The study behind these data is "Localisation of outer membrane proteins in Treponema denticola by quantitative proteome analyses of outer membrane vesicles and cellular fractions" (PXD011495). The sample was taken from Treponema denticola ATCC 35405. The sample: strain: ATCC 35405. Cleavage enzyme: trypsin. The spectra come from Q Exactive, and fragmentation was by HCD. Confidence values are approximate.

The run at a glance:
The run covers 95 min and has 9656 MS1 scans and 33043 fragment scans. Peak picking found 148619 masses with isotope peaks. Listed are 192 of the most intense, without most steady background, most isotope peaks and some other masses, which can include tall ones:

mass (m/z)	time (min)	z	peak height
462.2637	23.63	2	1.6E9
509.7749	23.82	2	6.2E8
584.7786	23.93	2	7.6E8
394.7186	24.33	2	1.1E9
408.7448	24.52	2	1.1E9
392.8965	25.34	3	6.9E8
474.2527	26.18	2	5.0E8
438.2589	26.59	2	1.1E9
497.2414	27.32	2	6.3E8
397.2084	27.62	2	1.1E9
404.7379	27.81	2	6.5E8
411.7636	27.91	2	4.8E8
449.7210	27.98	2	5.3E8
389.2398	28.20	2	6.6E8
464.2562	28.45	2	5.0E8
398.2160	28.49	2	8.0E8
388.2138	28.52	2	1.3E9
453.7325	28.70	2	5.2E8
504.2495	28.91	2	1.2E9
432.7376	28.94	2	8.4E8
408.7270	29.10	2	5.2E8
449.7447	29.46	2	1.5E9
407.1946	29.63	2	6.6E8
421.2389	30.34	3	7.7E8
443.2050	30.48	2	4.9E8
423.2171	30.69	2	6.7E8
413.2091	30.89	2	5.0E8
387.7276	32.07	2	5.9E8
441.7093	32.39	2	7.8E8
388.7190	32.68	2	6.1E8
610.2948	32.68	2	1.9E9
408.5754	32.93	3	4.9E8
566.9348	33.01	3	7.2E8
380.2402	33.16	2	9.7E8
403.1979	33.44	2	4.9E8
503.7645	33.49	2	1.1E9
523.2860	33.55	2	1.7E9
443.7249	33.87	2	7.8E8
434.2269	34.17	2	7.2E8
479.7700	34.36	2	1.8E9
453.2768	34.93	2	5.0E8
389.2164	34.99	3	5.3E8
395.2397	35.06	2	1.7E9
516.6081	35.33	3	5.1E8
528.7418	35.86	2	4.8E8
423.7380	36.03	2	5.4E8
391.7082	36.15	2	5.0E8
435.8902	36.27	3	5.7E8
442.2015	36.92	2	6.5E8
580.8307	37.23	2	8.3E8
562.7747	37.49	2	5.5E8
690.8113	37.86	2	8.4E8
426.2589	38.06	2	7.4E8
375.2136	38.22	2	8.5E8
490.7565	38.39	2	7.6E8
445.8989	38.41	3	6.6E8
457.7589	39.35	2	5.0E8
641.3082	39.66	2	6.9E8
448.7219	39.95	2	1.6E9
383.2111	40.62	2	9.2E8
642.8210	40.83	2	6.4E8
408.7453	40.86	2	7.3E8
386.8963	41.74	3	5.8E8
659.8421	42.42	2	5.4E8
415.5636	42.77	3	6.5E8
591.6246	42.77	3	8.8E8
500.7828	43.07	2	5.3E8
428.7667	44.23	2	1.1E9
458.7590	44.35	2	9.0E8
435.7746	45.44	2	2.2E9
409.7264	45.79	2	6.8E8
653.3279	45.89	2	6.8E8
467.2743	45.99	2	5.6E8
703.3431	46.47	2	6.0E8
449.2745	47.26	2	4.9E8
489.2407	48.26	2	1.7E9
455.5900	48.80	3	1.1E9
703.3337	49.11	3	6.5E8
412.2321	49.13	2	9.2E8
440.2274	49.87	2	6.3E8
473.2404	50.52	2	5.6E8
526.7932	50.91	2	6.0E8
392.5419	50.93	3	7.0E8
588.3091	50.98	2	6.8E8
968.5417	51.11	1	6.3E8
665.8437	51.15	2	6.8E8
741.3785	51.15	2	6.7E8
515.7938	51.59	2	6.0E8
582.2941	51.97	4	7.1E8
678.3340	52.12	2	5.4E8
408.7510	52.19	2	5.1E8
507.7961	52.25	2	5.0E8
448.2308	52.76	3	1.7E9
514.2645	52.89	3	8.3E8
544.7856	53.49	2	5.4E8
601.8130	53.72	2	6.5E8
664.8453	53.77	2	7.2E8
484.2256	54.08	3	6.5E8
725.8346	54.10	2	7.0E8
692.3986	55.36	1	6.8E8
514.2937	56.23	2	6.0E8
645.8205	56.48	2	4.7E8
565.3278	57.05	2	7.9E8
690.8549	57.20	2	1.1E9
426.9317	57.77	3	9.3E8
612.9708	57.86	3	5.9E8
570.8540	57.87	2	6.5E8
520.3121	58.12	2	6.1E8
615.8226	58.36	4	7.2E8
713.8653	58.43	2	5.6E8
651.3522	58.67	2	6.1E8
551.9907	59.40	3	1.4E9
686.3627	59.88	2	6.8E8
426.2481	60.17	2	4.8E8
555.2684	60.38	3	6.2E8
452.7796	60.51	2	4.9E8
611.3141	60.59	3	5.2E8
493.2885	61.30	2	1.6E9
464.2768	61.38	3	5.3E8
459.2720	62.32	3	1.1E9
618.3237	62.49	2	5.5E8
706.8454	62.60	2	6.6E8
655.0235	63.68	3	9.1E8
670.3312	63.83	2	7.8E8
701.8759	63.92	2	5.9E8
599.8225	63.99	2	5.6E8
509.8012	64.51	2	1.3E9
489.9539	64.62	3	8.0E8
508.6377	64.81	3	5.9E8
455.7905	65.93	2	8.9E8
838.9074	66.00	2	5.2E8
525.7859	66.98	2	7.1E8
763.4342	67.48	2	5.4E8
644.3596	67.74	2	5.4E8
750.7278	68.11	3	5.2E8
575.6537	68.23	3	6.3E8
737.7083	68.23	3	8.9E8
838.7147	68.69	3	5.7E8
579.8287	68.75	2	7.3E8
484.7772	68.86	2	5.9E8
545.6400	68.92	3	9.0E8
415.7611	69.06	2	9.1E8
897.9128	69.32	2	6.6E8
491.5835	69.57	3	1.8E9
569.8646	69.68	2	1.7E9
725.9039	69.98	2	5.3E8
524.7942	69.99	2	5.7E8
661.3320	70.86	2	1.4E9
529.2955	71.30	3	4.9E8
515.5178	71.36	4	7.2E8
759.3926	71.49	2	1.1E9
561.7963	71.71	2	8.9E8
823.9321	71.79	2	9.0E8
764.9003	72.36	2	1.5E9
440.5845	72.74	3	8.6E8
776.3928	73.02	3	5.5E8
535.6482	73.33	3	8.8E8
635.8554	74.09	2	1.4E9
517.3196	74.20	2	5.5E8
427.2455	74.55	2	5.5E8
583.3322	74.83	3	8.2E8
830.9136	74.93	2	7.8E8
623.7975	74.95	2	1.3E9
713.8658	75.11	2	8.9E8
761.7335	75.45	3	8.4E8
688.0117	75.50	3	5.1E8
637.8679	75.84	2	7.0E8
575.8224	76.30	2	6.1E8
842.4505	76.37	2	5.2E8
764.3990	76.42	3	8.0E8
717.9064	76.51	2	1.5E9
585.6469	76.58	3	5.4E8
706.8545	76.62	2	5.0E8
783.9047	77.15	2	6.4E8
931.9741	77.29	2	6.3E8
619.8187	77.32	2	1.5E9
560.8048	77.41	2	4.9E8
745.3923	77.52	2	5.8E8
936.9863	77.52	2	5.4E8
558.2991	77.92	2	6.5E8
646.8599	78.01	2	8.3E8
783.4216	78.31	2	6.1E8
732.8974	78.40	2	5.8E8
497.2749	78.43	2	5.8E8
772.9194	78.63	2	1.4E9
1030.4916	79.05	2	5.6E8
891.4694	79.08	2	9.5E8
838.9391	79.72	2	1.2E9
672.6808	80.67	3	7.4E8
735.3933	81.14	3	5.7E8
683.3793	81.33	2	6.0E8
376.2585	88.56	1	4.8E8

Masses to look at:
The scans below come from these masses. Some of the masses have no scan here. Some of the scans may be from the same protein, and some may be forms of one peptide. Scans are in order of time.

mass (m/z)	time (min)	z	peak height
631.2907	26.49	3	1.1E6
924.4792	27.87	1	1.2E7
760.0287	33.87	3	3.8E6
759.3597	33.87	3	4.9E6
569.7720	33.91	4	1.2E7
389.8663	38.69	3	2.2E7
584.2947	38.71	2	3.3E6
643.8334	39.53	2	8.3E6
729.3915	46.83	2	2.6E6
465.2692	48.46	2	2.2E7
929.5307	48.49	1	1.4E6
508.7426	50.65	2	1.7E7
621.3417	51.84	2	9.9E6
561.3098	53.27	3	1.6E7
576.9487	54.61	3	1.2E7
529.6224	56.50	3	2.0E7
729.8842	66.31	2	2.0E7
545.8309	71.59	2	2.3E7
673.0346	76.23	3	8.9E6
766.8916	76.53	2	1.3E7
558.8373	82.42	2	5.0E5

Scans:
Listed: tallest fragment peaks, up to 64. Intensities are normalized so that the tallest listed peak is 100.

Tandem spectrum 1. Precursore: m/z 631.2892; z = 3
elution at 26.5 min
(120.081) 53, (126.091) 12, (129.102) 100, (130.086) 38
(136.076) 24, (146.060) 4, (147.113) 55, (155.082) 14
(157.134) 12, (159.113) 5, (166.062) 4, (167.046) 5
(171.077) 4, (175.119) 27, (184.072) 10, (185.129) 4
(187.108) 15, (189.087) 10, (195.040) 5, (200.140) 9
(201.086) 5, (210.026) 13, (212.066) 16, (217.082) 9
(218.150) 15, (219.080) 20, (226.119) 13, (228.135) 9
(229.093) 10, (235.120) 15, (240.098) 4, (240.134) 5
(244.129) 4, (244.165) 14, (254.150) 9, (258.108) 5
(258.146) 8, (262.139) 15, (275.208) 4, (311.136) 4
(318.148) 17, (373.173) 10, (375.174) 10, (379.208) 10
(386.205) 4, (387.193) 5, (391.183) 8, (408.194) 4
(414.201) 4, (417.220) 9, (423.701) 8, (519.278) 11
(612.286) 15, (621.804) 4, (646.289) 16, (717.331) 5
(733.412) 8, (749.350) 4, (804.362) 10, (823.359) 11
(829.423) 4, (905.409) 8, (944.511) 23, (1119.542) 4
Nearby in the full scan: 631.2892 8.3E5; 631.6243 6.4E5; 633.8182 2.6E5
Proposed peptide: NNSEQAEEEQTLKEDK (probable)
Protein: RNA-binding protein KhpB (khpB, Q73JM2)
Marked peaks: y1-H2O (129.10), y1-NH3 (130.09), y1 (147.11), b2-NH3 (212.07), b2 (229.09), y2-H2O (244.13), y2 (262.14), y3-H2O (373.17), y3 (391.18), y4 (519.28), y6 (733.41)

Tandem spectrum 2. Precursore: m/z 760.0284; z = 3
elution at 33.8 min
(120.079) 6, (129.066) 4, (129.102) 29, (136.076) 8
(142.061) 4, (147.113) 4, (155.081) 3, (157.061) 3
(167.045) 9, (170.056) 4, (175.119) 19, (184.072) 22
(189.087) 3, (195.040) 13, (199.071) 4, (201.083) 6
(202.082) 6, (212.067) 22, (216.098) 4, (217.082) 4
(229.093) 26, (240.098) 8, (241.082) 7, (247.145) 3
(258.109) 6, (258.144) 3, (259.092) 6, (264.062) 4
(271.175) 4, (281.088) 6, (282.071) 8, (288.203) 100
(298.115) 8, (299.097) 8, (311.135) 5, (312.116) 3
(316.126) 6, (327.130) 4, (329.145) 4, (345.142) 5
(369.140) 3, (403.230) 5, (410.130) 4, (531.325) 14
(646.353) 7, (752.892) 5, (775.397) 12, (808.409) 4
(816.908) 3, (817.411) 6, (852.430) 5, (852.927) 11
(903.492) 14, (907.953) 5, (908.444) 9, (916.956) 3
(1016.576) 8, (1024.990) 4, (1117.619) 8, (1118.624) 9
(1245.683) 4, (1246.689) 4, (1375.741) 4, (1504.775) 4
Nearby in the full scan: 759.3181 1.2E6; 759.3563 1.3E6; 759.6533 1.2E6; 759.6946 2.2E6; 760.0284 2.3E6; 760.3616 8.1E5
Proposed peptide: NNSEQAEEEQTLKEDKDLR selected as M+2 (probable); alternatively NNSEQ(+0.98)AEEEQTLKEDKDLR selected as M+1 (unlikely)
Either deamidation, or the instrument picked a heavier isotope.
Protein: RNA-binding protein KhpB (khpB, Q73JM2)
Marked peaks, taking the likeliest candidate: y1 (175.12), int. NS-H2O (184.07), int. SE-CO (189.09), int. SE-H2O (199.07), int. NS (202.08), b2-NH3 (212.07), int. SE (217.08), b2 (229.09), int. EQ-H2O (240.10), int. EE-H2O (241.08), int. EQ (258.11), int. KE (258.14), int. EE (259.09), y2-NH3 (271.18), y2 (288.20), b3-H2O (298.12), b3-NH3 (299.10), int. EQA-H2O (311.14), b3 (316.13), int. SEQ-H2O (327.13), int. EQA (329.15), int. SEQ (345.14), y3 (403.23), y4 (531.33), y5 (646.35), y6 (775.40), y13²⁺ (816.91), y13²⁺ 13C (817.41), y14²⁺ (852.43), y14²⁺ 13C (852.93), y7 (903.49), y8 (1016.58), y9 (1117.62), y9 13C (1118.62), y10 (1245.68), y10 13C (1246.69)

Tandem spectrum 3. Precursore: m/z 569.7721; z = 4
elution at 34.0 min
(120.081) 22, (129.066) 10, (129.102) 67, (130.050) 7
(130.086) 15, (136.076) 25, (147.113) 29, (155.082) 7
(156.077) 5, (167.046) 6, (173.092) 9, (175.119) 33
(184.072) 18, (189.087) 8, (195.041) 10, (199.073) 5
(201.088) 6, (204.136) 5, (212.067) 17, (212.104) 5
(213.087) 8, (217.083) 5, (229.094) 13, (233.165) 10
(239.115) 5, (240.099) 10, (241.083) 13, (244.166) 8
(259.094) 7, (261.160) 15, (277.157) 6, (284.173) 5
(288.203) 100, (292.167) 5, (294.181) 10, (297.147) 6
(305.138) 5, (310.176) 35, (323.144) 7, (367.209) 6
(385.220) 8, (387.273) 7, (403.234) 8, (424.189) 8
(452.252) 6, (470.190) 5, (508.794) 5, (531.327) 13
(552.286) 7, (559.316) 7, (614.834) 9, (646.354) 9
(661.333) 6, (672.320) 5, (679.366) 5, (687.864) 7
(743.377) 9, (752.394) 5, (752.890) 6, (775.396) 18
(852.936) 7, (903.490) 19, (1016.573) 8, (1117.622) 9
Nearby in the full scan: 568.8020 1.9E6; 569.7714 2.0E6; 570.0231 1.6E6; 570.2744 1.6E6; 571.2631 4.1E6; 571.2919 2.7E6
Relative to scan 1, this peptide measures about 384.21 Da heavier. The peaks in common include scan 1's b2. Shifted by that mass: scan 1's y1 to 531.33 (y4 here), y2 to 646.35 (y5 here), y3 to 775.40 (y6 here), y4 to 903.49 (y7 here), y6 to 1117.62 (y9 here).
Proposed peptide: NNSEQAEEEQTLKEDKDLR (confident)
Protein: RNA-binding protein KhpB (khpB, Q73JM2)
Marked peaks: y1 (175.12), b2-NH3 (212.07), b2 (229.09), y2 (288.20), y3-H2O (385.22), y3 (403.23), y7²⁺ (452.25), y8²⁺ (508.79), y4 (531.33), y9²⁺ (559.32), y10-NH3²⁺ (614.83), y5 (646.35), y11²⁺ (687.86), y12-H2O²⁺ (743.38), y12²⁺ (752.39), y12²⁺ 13C (752.89), y6 (775.40), y7 (903.49), y8 (1016.57), y9 (1117.62)

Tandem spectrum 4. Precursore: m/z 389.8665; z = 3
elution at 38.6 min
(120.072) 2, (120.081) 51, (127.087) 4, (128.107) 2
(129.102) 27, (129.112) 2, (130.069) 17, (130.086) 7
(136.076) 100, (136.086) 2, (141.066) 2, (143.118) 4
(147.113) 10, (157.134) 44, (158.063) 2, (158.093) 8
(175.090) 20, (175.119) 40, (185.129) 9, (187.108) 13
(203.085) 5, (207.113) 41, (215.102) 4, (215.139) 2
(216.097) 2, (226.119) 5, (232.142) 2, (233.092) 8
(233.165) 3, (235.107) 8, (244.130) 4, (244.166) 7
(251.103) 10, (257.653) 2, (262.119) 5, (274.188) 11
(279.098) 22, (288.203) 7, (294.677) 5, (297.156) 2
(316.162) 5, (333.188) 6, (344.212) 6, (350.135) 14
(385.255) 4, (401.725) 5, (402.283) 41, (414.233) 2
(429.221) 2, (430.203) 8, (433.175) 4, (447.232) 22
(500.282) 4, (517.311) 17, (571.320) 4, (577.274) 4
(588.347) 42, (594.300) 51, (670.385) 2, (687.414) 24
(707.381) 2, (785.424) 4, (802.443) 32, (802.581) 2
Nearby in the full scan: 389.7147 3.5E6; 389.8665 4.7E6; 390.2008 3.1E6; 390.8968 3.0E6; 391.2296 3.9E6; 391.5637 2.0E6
Proposed peptide: MAYDVADKVR (confident)
Protein: RNA-binding protein KhpB (khpB, Q73JM2)
Marked peaks: imm Y (136.08), y1-NH3 (158.09), a2 (175.09), y1 (175.12), int. DV-CO (187.11), b2 (203.09), int. AY-CO (207.11), int. DV (215.10), int. AY (235.11), int. DK (244.13), int. YD-CO (251.10), y2 (274.19), int. YD (279.10), y5²⁺ (294.68), y6²⁺ (344.21), int. AYD (350.14), y3-NH3 (385.26), y7²⁺ (401.73), y3 (402.28), int. VADK (414.23), y4-NH3 (500.28), y4 (517.31), y5-NH3 (571.32), y5 (588.35), y6-NH3 (670.39), y6 (687.41), y7 (802.44)

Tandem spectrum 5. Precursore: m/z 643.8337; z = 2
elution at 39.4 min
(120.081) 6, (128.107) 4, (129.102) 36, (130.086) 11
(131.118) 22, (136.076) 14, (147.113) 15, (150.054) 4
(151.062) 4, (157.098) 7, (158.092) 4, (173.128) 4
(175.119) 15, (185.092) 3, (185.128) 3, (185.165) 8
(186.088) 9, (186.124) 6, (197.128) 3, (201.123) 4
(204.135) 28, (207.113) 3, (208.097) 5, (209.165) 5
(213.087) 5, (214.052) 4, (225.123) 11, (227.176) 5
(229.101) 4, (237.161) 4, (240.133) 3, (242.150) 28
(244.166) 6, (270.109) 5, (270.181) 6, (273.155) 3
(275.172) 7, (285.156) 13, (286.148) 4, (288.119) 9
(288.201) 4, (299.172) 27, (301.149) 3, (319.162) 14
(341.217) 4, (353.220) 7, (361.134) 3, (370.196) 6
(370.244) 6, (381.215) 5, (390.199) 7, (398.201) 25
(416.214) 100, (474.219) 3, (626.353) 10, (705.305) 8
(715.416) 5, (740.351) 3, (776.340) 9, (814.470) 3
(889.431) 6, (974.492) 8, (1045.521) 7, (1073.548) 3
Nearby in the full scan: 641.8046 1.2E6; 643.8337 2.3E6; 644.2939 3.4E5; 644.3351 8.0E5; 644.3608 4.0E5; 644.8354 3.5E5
Proposed peptide: no confident match

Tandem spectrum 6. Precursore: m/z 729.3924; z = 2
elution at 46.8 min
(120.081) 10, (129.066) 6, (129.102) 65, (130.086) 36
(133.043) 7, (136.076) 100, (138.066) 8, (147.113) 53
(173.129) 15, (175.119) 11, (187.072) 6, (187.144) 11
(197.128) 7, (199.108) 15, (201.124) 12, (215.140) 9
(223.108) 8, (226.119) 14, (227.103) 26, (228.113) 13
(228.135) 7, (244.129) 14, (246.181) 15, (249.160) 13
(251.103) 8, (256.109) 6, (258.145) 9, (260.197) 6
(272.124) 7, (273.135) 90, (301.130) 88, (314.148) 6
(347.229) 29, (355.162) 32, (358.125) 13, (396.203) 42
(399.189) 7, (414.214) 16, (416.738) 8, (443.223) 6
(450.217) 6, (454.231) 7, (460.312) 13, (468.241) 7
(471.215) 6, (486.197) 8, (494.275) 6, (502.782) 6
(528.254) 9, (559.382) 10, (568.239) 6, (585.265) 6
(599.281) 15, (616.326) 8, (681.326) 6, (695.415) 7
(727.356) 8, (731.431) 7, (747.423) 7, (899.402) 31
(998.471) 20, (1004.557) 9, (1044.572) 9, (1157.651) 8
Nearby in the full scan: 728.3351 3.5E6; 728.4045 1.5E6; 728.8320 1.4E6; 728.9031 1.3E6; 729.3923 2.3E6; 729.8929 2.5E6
Proposed peptide: HYINAQGDVITVK (confident)
Protein: Uncharacterized protein (TDE_0482, Q73QG1)
Marked peaks: y1-H2O (129.10), y1-NH3 (130.09), imm Y (136.08), y1 (147.11), int. TV-CO (173.13), int. IT-CO (187.14), int. IT-H2O (197.13), int. TV (201.12), int. IT (215.14), int. IN (228.14), y2 (246.18), int. GDV (272.12), a2 (273.14), b2 (301.13), int. NAQ (314.15), y3 (347.23), b3-H2O (396.20), b3 (414.21), y4 (460.31), b4 (528.25), y5 (559.38), b6 (727.36), y7 (731.43), b8 (899.40), b9 (998.47), y10 (1044.57), y11 (1157.65)

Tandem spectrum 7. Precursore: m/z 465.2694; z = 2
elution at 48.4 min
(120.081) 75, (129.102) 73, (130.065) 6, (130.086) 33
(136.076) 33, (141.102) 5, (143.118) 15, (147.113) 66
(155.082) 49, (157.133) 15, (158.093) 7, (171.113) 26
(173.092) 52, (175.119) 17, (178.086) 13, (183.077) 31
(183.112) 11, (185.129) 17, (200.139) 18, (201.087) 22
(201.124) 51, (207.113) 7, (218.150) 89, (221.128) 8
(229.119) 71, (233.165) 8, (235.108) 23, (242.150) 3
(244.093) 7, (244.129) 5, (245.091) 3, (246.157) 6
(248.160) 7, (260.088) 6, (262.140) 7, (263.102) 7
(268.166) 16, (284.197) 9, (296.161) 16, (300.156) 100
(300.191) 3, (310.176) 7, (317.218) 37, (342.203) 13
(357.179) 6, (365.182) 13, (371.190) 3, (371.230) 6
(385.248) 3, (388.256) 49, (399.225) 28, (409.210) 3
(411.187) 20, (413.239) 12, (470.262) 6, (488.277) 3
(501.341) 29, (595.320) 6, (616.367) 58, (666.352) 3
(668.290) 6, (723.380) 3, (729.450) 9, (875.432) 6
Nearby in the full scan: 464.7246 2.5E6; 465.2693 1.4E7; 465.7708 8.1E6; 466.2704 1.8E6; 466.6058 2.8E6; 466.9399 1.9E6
Proposed peptide: EAIDIAVAK (confident)
Protein: RNA-binding protein KhpB (khpB, Q73JM2)
Marked peaks: y1-H2O (129.10), y1-NH3 (130.09), int. AV-CO (143.12), y1 (147.11), int. AI-CO (157.13), int. AV (171.11), a2 (173.09), b2-H2O (183.08), int. AI (185.13), y2-H2O (200.14), b2 (201.09), y2-NH3 (201.12), y2 (218.15), int. ID (229.12), int. AVA (242.15), int. IAV (284.20), b3-H2O (296.16), int. AID (300.16), y3-NH3 (300.19), y3 (317.22), int. IDI (342.20), y4-NH3 (371.23), y4 (388.26), int. DIAV (399.23), b4-H2O (411.19), int. AIDI (413.24), y5 (501.34), y6 (616.37), y7 (729.45)

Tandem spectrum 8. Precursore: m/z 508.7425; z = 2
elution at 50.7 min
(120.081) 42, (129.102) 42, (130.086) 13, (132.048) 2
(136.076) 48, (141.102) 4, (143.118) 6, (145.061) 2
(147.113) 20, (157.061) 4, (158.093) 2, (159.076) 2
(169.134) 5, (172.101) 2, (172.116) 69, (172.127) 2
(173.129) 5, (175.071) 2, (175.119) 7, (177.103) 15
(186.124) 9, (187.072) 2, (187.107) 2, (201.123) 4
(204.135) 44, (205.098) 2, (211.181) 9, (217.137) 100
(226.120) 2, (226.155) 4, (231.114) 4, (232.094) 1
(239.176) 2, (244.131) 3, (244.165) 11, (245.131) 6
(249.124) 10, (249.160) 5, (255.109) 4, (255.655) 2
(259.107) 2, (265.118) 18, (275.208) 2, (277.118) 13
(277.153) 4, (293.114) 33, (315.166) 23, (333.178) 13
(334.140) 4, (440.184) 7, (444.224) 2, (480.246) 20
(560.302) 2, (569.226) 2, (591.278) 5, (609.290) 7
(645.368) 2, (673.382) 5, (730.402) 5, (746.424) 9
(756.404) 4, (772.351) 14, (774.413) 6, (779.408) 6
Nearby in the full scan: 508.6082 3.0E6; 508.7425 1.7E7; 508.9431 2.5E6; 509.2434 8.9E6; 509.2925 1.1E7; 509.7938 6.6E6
Proposed peptide: MIYEFEGK (confident)
Protein: RNA-binding protein KhpB (khpB, Q73JM2)
Marked peaks: imm F (120.08), y1-H2O (129.10), y1-NH3 (130.09), imm Y (136.08), y1 (147.11), int. EG-CO (159.08), y2-H2O (186.12), int. EG (187.07), y2-NH3 (187.11), y2 (204.14), a2 (217.14), b2 (245.13), int. EF-CO (249.12), int. IY-CO (249.16), int. EF-H2O (259.11), int. YE-CO (265.12), int. EF (277.12), int. IY (277.15), int. YE (293.11), y3-H2O (315.17), y3 (333.18), int. FEG (334.14), int. YEF (440.18), y4 (480.25), int. YEFE (569.23), y5-H2O (591.28), y5 (609.29), y6 (772.35)

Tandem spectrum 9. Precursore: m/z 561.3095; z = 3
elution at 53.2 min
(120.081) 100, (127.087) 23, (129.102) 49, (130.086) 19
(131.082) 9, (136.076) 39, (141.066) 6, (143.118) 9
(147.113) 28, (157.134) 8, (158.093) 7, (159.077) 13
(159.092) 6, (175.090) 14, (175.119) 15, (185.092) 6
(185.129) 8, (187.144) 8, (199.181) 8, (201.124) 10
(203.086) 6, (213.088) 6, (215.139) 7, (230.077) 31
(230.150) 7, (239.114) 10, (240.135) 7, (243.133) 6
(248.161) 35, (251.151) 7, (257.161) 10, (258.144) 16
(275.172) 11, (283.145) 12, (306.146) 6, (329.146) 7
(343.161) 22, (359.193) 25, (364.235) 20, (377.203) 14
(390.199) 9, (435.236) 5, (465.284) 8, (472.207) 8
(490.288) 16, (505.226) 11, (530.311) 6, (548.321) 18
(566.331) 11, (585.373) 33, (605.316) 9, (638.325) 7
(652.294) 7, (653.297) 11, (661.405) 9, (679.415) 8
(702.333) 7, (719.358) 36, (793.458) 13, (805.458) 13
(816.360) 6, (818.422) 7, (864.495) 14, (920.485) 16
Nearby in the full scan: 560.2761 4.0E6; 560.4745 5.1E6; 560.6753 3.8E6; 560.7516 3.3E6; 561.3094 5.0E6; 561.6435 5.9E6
Proposed peptide: IIHTTLNAVNDIETK (confident)
Protein: RNA-binding protein KhpB (khpB, Q73JM2)
Marked peaks: y1-H2O (129.10), y1-NH3 (130.09), y1 (147.11), a2 (199.18), y2-H2O (230.15), y2 (248.16), int. VND (329.15), int. NDI (343.16), y3-H2O (359.19), b3 (364.24), y3 (377.20), b4 (465.28), int. NDIE (472.21), y4 (490.29), b5-H2O (548.32), b5 (566.33), y5 (605.32), b6-H2O (661.41), b6 (679.42), y6-NH3 (702.33), y6 (719.36), b7 (793.46), y7 (818.42), b8 (864.50)

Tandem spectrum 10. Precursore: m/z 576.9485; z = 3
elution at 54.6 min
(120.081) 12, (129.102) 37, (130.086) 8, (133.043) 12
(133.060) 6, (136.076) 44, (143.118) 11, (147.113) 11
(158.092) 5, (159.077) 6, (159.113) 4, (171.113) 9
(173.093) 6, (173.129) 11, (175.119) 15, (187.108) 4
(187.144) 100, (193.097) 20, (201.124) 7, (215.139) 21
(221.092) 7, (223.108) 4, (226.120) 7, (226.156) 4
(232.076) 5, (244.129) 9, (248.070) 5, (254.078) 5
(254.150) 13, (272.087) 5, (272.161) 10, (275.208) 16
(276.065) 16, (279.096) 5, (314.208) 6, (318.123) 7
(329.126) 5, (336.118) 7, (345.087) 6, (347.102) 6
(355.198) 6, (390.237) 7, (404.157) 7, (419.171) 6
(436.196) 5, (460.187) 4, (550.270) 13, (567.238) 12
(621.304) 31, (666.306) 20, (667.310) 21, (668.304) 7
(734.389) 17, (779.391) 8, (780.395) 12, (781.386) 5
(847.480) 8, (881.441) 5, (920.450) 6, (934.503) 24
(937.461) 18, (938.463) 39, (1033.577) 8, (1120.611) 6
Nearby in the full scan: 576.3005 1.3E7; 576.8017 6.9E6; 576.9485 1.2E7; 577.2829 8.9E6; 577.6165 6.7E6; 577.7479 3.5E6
Proposed peptide: IGYDC(+57.02)SVSLIAC(+57.02)DKK (confident)
Protein: RNA-binding protein KhpB (khpB, Q73JM2)
Marked peaks: y1-H2O (129.10), y1-NH3 (130.09), imm C(cam) (133.04), imm Y (136.08), a2 (143.12), y1 (147.11), b2 (171.11), y3-NH3²⁺ (187.11), y2 (275.21), int. SLI (314.21), int. GYD (336.12), int. AC(+57.02)D (347.10), y3 (390.24), int. IAC(+57.02)D (460.19), y4 (550.27), y5 (621.30), y6 (734.39), y7 (847.48), y8 (934.50), y9 (1033.58), y10 (1120.61)

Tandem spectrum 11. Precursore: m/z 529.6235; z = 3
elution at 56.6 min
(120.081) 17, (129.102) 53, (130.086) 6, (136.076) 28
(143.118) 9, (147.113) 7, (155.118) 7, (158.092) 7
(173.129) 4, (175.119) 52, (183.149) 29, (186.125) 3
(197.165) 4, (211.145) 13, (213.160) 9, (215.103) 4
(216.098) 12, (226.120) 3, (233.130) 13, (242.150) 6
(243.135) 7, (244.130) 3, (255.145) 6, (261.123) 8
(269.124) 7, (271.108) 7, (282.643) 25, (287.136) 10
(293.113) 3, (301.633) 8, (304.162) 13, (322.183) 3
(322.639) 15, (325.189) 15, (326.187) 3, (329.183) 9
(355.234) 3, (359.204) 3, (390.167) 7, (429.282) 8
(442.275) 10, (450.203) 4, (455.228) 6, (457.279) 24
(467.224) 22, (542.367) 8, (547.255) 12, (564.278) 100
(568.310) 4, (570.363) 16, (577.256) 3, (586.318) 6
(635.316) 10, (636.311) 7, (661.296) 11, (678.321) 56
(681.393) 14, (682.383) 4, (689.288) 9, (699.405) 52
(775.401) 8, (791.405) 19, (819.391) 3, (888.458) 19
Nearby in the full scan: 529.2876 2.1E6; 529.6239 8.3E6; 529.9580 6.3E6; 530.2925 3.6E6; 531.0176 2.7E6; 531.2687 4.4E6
Proposed peptide: KSQLLEPLNPYER (confident)
Protein: RNA-binding protein KhpB (khpB, Q73JM2)
Marked peaks: imm Y (136.08), y1-NH3 (158.09), y1 (175.12), int. PL-CO (183.15), int. PL (211.15), int. SQ (216.10), int. PY-CO (233.13), int. QL (242.15), int. LE (243.14), int. PY (261.12), y4²⁺ (282.64), y2-NH3 (287.14), int. YE (293.11), y2 (304.16), int. PLN (325.19), int. SQL (329.18), int. QLL (355.23), int. PYE (390.17), a4 (429.28), y3-NH3 (450.20), b4 (457.28), y3 (467.22), a5 (542.37), y4-NH3 (547.26), y4 (564.28), b5 (570.36), y5-NH3 (661.30), y5 (678.32), b6-H2O (681.39), b6-NH3 (682.38), b6 (699.41), y6 (791.41), y7 (888.46)

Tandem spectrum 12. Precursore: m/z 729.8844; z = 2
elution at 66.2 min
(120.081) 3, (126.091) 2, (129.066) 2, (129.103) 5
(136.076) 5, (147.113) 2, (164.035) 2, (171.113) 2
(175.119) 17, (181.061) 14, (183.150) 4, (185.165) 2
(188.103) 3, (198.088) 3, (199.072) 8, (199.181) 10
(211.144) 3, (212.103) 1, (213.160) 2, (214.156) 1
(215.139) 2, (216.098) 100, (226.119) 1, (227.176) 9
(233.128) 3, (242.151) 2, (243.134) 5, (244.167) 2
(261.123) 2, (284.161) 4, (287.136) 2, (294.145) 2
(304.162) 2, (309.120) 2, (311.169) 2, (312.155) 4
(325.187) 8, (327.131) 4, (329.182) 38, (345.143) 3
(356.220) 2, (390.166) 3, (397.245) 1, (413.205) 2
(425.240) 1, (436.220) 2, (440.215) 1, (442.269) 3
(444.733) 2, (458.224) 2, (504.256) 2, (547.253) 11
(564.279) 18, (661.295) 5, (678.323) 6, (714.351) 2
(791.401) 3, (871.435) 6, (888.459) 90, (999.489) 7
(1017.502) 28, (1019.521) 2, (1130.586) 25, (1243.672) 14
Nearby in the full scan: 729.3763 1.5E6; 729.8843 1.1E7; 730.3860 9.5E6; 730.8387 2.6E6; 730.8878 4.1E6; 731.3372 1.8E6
Compared with scan 11, the neutral mass is about 128.09 Da lighter. The peaks in common include scan 11's y1, y2, y4, y5, y6 and y7. Moved by the same mass: that scan's b4 to 329.18 (b3 here), b5 to 442.27 (b4 here).
Proposed peptide: SQLLEPLNPYER (confident)
Protein: RNA-binding protein KhpB (khpB, Q73JM2)
Marked peaks: imm Y (136.08), y1 (175.12), int. PL-CO (183.15), a2 (188.10), b2-H2O (198.09), b2-NH3 (199.07), int. LL-CO (199.18), int. PL (211.14), int. NP (212.10), int. QL-CO (214.16), int. LE-CO (215.14), b2 (216.10), int. LL (227.18), int. PY-CO (233.13), int. QL (242.15), int. LE (243.13), int. PY (261.12), y2-NH3 (287.14), y2 (304.16), b3-H2O (311.17), b3-NH3 (312.16), int. PLN (325.19), b3 (329.18), int. LLE (356.22), int. PYE (390.17), b4-NH3 (425.24), y7-NH3²⁺ (436.22), b4 (442.27), y7²⁺ (444.73), y4-NH3 (547.25), y4 (564.28), y5-NH3 (661.30), y5 (678.32), int. PLNPYE (714.35), y6 (791.40), y7-NH3 (871.44), y7 (888.46), y8-H2O (999.49), y8 (1017.50), y9 (1130.59), y10 (1243.67)

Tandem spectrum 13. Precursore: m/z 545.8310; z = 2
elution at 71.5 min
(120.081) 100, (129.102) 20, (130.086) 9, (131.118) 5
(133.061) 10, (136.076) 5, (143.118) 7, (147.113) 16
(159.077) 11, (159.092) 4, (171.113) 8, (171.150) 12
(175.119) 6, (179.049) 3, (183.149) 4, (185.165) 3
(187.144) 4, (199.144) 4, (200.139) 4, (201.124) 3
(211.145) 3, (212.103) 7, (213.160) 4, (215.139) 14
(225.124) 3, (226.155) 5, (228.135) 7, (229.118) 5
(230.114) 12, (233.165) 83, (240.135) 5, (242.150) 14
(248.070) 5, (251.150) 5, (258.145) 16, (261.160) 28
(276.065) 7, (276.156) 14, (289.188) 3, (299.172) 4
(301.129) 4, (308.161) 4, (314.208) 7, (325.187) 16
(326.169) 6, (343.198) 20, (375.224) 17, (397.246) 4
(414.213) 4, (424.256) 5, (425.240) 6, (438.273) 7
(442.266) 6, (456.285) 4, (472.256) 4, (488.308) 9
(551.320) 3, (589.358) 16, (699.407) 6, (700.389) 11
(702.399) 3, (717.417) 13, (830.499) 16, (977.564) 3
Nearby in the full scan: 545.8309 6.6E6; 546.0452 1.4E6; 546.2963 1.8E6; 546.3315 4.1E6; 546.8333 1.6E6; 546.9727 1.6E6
Proposed peptide: LFIQTLVEK (confident)
Protein: RNA-binding protein KhpB (khpB, Q73JM2)
Marked peaks: imm F (120.08), y1-H2O (129.10), y1-NH3 (130.09), y1 (147.11), int. LV-CO (185.17), int. TL-CO (187.14), int. VE-CO (201.12), int. QT-H2O (212.10), int. LV (213.16), int. TL (215.14), int. VE (229.12), int. QT (230.11), a2 (233.17), int. IQ (242.15), y2-H2O (258.15), b2 (261.16), y2 (276.16), int. TLV (314.21), int. IQT-H2O (325.19), int. IQT (343.20), y3 (375.22), int. QTLV (442.27), int. IQTL (456.29), y4 (488.31), y5 (589.36), b6-NH3 (699.41), y6-NH3 (700.39), y6 (717.42), y7 (830.50), y8 (977.56)

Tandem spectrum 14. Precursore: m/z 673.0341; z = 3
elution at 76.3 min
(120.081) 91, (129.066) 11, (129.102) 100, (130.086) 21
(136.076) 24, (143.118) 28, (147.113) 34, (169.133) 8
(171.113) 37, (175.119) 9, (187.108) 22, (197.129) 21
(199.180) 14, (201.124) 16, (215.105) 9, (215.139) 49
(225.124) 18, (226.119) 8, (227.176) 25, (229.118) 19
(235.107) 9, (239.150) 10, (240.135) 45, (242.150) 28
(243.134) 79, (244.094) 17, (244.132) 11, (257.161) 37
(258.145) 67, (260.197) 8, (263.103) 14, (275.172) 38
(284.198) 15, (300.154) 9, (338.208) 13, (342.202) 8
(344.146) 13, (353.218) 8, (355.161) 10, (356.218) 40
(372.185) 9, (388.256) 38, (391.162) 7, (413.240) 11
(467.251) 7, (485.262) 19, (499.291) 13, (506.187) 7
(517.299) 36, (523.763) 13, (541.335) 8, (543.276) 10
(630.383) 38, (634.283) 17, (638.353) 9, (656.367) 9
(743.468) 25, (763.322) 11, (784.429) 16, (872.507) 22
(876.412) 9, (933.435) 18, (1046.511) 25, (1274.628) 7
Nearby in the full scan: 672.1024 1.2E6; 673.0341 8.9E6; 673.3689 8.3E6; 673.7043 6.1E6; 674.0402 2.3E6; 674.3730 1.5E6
Proposed peptide: LGLEKDQFDVEILEIQK (confident)
Protein: RNA-binding protein KhpB (khpB, Q73JM2)
Marked peaks: imm F (120.08), y1-H2O (129.10), y1-NH3 (130.09), a2 (143.12), y1 (147.11), b2 (171.11), int. DV-CO (187.11), int. IL-CO (199.18), int. VE-CO (201.12), int. DV (215.11), int. LE-CO (215.14), int. LE-H2O (225.12), int. IL (227.18), int. VE (229.12), int. FD-CO (235.11), int. IQ (242.15), int. LE (243.13), int. DQ (244.09), y2-H2O (257.16), y2-NH3 (258.15), int. FD (263.10), y2 (275.17), b3 (284.20), int. GLE (300.15), int. EIL-H2O (338.21), int. VEI (342.20), int. DVE (344.15), int. EIL (356.22), y3 (388.26), int. DQF (391.16), b4 (413.24), int. EILE (485.26), y4-H2O (499.29), int. DQFD (506.19), y4 (517.30), b9²⁺ (523.76), b5 (541.34), y5 (630.38), b6-H2O (638.35), b6 (656.37), y6 (743.47), b7 (784.43), y7 (872.51), b9 (1046.51), b11 (1274.63)

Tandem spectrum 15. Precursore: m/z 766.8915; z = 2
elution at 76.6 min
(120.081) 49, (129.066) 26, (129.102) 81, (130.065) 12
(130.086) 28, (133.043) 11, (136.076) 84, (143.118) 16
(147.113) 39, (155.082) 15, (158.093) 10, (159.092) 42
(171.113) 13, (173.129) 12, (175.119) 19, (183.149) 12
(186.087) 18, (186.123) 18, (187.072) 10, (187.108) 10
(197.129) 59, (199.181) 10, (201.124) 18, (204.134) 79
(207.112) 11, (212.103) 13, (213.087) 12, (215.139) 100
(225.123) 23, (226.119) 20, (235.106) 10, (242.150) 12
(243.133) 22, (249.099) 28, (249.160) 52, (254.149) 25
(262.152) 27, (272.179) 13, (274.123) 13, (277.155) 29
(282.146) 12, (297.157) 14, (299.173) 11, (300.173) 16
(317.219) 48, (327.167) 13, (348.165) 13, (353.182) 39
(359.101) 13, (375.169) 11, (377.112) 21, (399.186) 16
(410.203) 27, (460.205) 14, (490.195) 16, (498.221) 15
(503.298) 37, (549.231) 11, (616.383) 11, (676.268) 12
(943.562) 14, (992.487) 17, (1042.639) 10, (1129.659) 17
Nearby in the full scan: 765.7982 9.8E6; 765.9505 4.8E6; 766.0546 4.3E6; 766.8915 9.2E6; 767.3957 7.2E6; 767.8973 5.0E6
Proposed peptide: EIQGIDTC(+57.02)LWLGK (confident)
Protein: DUF2004 domain-containing protein (TDE_0524, Q73QB9)
Marked peaks: y1-H2O (129.10), y1-NH3 (130.09), imm C(cam) (133.04), y1 (147.11), imm W (159.09), y2-H2O (186.12), y2-NH3 (187.11), y2 (204.13), a2 (215.14), b2-H2O (225.12), b2 (243.13), int. IQG (299.17), y3 (317.22), b3-H2O (353.18), int. DTC(+57.02)-H2O (359.10), int. TC(+57.02)L (375.17), int. DTC(+57.02) (377.11), b4-H2O (410.20), int. C(+57.02)LW (460.21), int. IDTC(+57.02) (490.20), y4 (503.30), y5 (616.38), y8 (992.49)

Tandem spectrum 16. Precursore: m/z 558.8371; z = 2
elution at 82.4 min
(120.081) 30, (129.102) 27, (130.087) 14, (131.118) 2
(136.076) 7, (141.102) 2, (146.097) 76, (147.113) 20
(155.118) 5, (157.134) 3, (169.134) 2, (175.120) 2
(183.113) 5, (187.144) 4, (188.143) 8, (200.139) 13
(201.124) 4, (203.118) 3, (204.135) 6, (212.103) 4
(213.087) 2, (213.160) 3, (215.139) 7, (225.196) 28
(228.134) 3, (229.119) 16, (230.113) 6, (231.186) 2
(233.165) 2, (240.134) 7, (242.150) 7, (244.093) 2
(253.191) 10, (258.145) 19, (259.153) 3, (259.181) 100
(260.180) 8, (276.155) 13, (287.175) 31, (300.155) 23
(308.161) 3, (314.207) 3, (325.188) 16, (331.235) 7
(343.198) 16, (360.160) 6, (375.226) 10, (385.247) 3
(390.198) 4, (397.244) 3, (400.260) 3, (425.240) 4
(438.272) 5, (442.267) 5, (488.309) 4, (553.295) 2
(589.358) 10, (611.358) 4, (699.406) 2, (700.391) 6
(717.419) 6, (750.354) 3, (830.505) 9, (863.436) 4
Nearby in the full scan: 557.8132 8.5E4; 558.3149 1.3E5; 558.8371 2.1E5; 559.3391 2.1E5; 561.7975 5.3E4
Relative to scan 13, this peptide measures about 26.01 Da heavier. Recurring here: scan 13's y1, y2, y3, y4, y5, y6 and y7. Shifted by that mass: that scan's b2 to 287.18.
Proposed peptide: (+26.02)-LFIQTLVEK (probable)
Protein: RNA-binding protein KhpB (khpB, Q73JM2)
Marked peaks: imm F (120.08), y1-H2O (129.10), y1-NH3 (130.09), y1 (147.11), int. TL-CO (187.14), int. VE-CO (201.12), int. QT-H2O (212.10), int. LV (213.16), int. TL (215.14), int. VE (229.12), int. QT (230.11), int. IQ (242.15), y2-H2O (258.15), a2 (259.18), y2 (276.16), b2 (287.18), int. TLV (314.21), int. IQT-H2O (325.19), int. IQT (343.20), y3 (375.23), b3 (400.26), int. QTLV (442.27), y4 (488.31), y5 (589.36), b5-H2O (611.36), y6-H2O (699.41), y6-NH3 (700.39), y6 (717.42), y7 (830.51)

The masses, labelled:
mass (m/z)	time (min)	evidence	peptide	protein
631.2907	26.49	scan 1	NNSEQAEEEQTLKEDK	khpB
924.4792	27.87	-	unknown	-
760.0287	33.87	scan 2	NNSEQAEEEQTLKEDKDLR selected as M+2	khpB
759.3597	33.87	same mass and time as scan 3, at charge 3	NNSEQAEEEQTLKEDKDLR	khpB
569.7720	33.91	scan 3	NNSEQAEEEQTLKEDKDLR	khpB
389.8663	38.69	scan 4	MAYDVADKVR	khpB
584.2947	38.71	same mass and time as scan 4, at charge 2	MAYDVADKVR	khpB
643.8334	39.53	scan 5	unknown	-
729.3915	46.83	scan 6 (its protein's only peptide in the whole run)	HYINAQGDVITVK	Uncharacterized protein (Q73QG1) (rests on one peptide)
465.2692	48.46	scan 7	EAIDIAVAK	khpB
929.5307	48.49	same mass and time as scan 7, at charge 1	EAIDIAVAK	khpB
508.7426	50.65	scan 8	MIYEFEGK	khpB
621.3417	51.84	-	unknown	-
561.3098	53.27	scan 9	IIHTTLNAVNDIETK	khpB
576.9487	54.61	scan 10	IGYDC(+57.02)SVSLIAC(+57.02)DKK	khpB
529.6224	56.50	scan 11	KSQLLEPLNPYER	khpB
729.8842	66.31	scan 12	SQLLEPLNPYER	khpB
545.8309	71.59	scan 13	LFIQTLVEK	khpB
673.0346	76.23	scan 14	LGLEKDQFDVEILEIQK	khpB
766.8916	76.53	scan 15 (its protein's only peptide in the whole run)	EIQGIDTC(+57.02)LWLGK	DUF2004 domain-containing protein (Q73QB9) (rests on one peptide)
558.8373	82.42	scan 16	(+26.02)-LFIQTLVEK	khpB

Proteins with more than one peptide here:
- Scans 1, 2, 3, 4, 7, 8, 9, 10, 11, 12, 13, 14 and 16: 11 peptides of RNA-binding protein KhpB (khpB, Q73JM2). These scans cover residues 1-8, 12-37, 62-80, 94-117, 178-187, 191-203 and 205-219 of its 236 residues.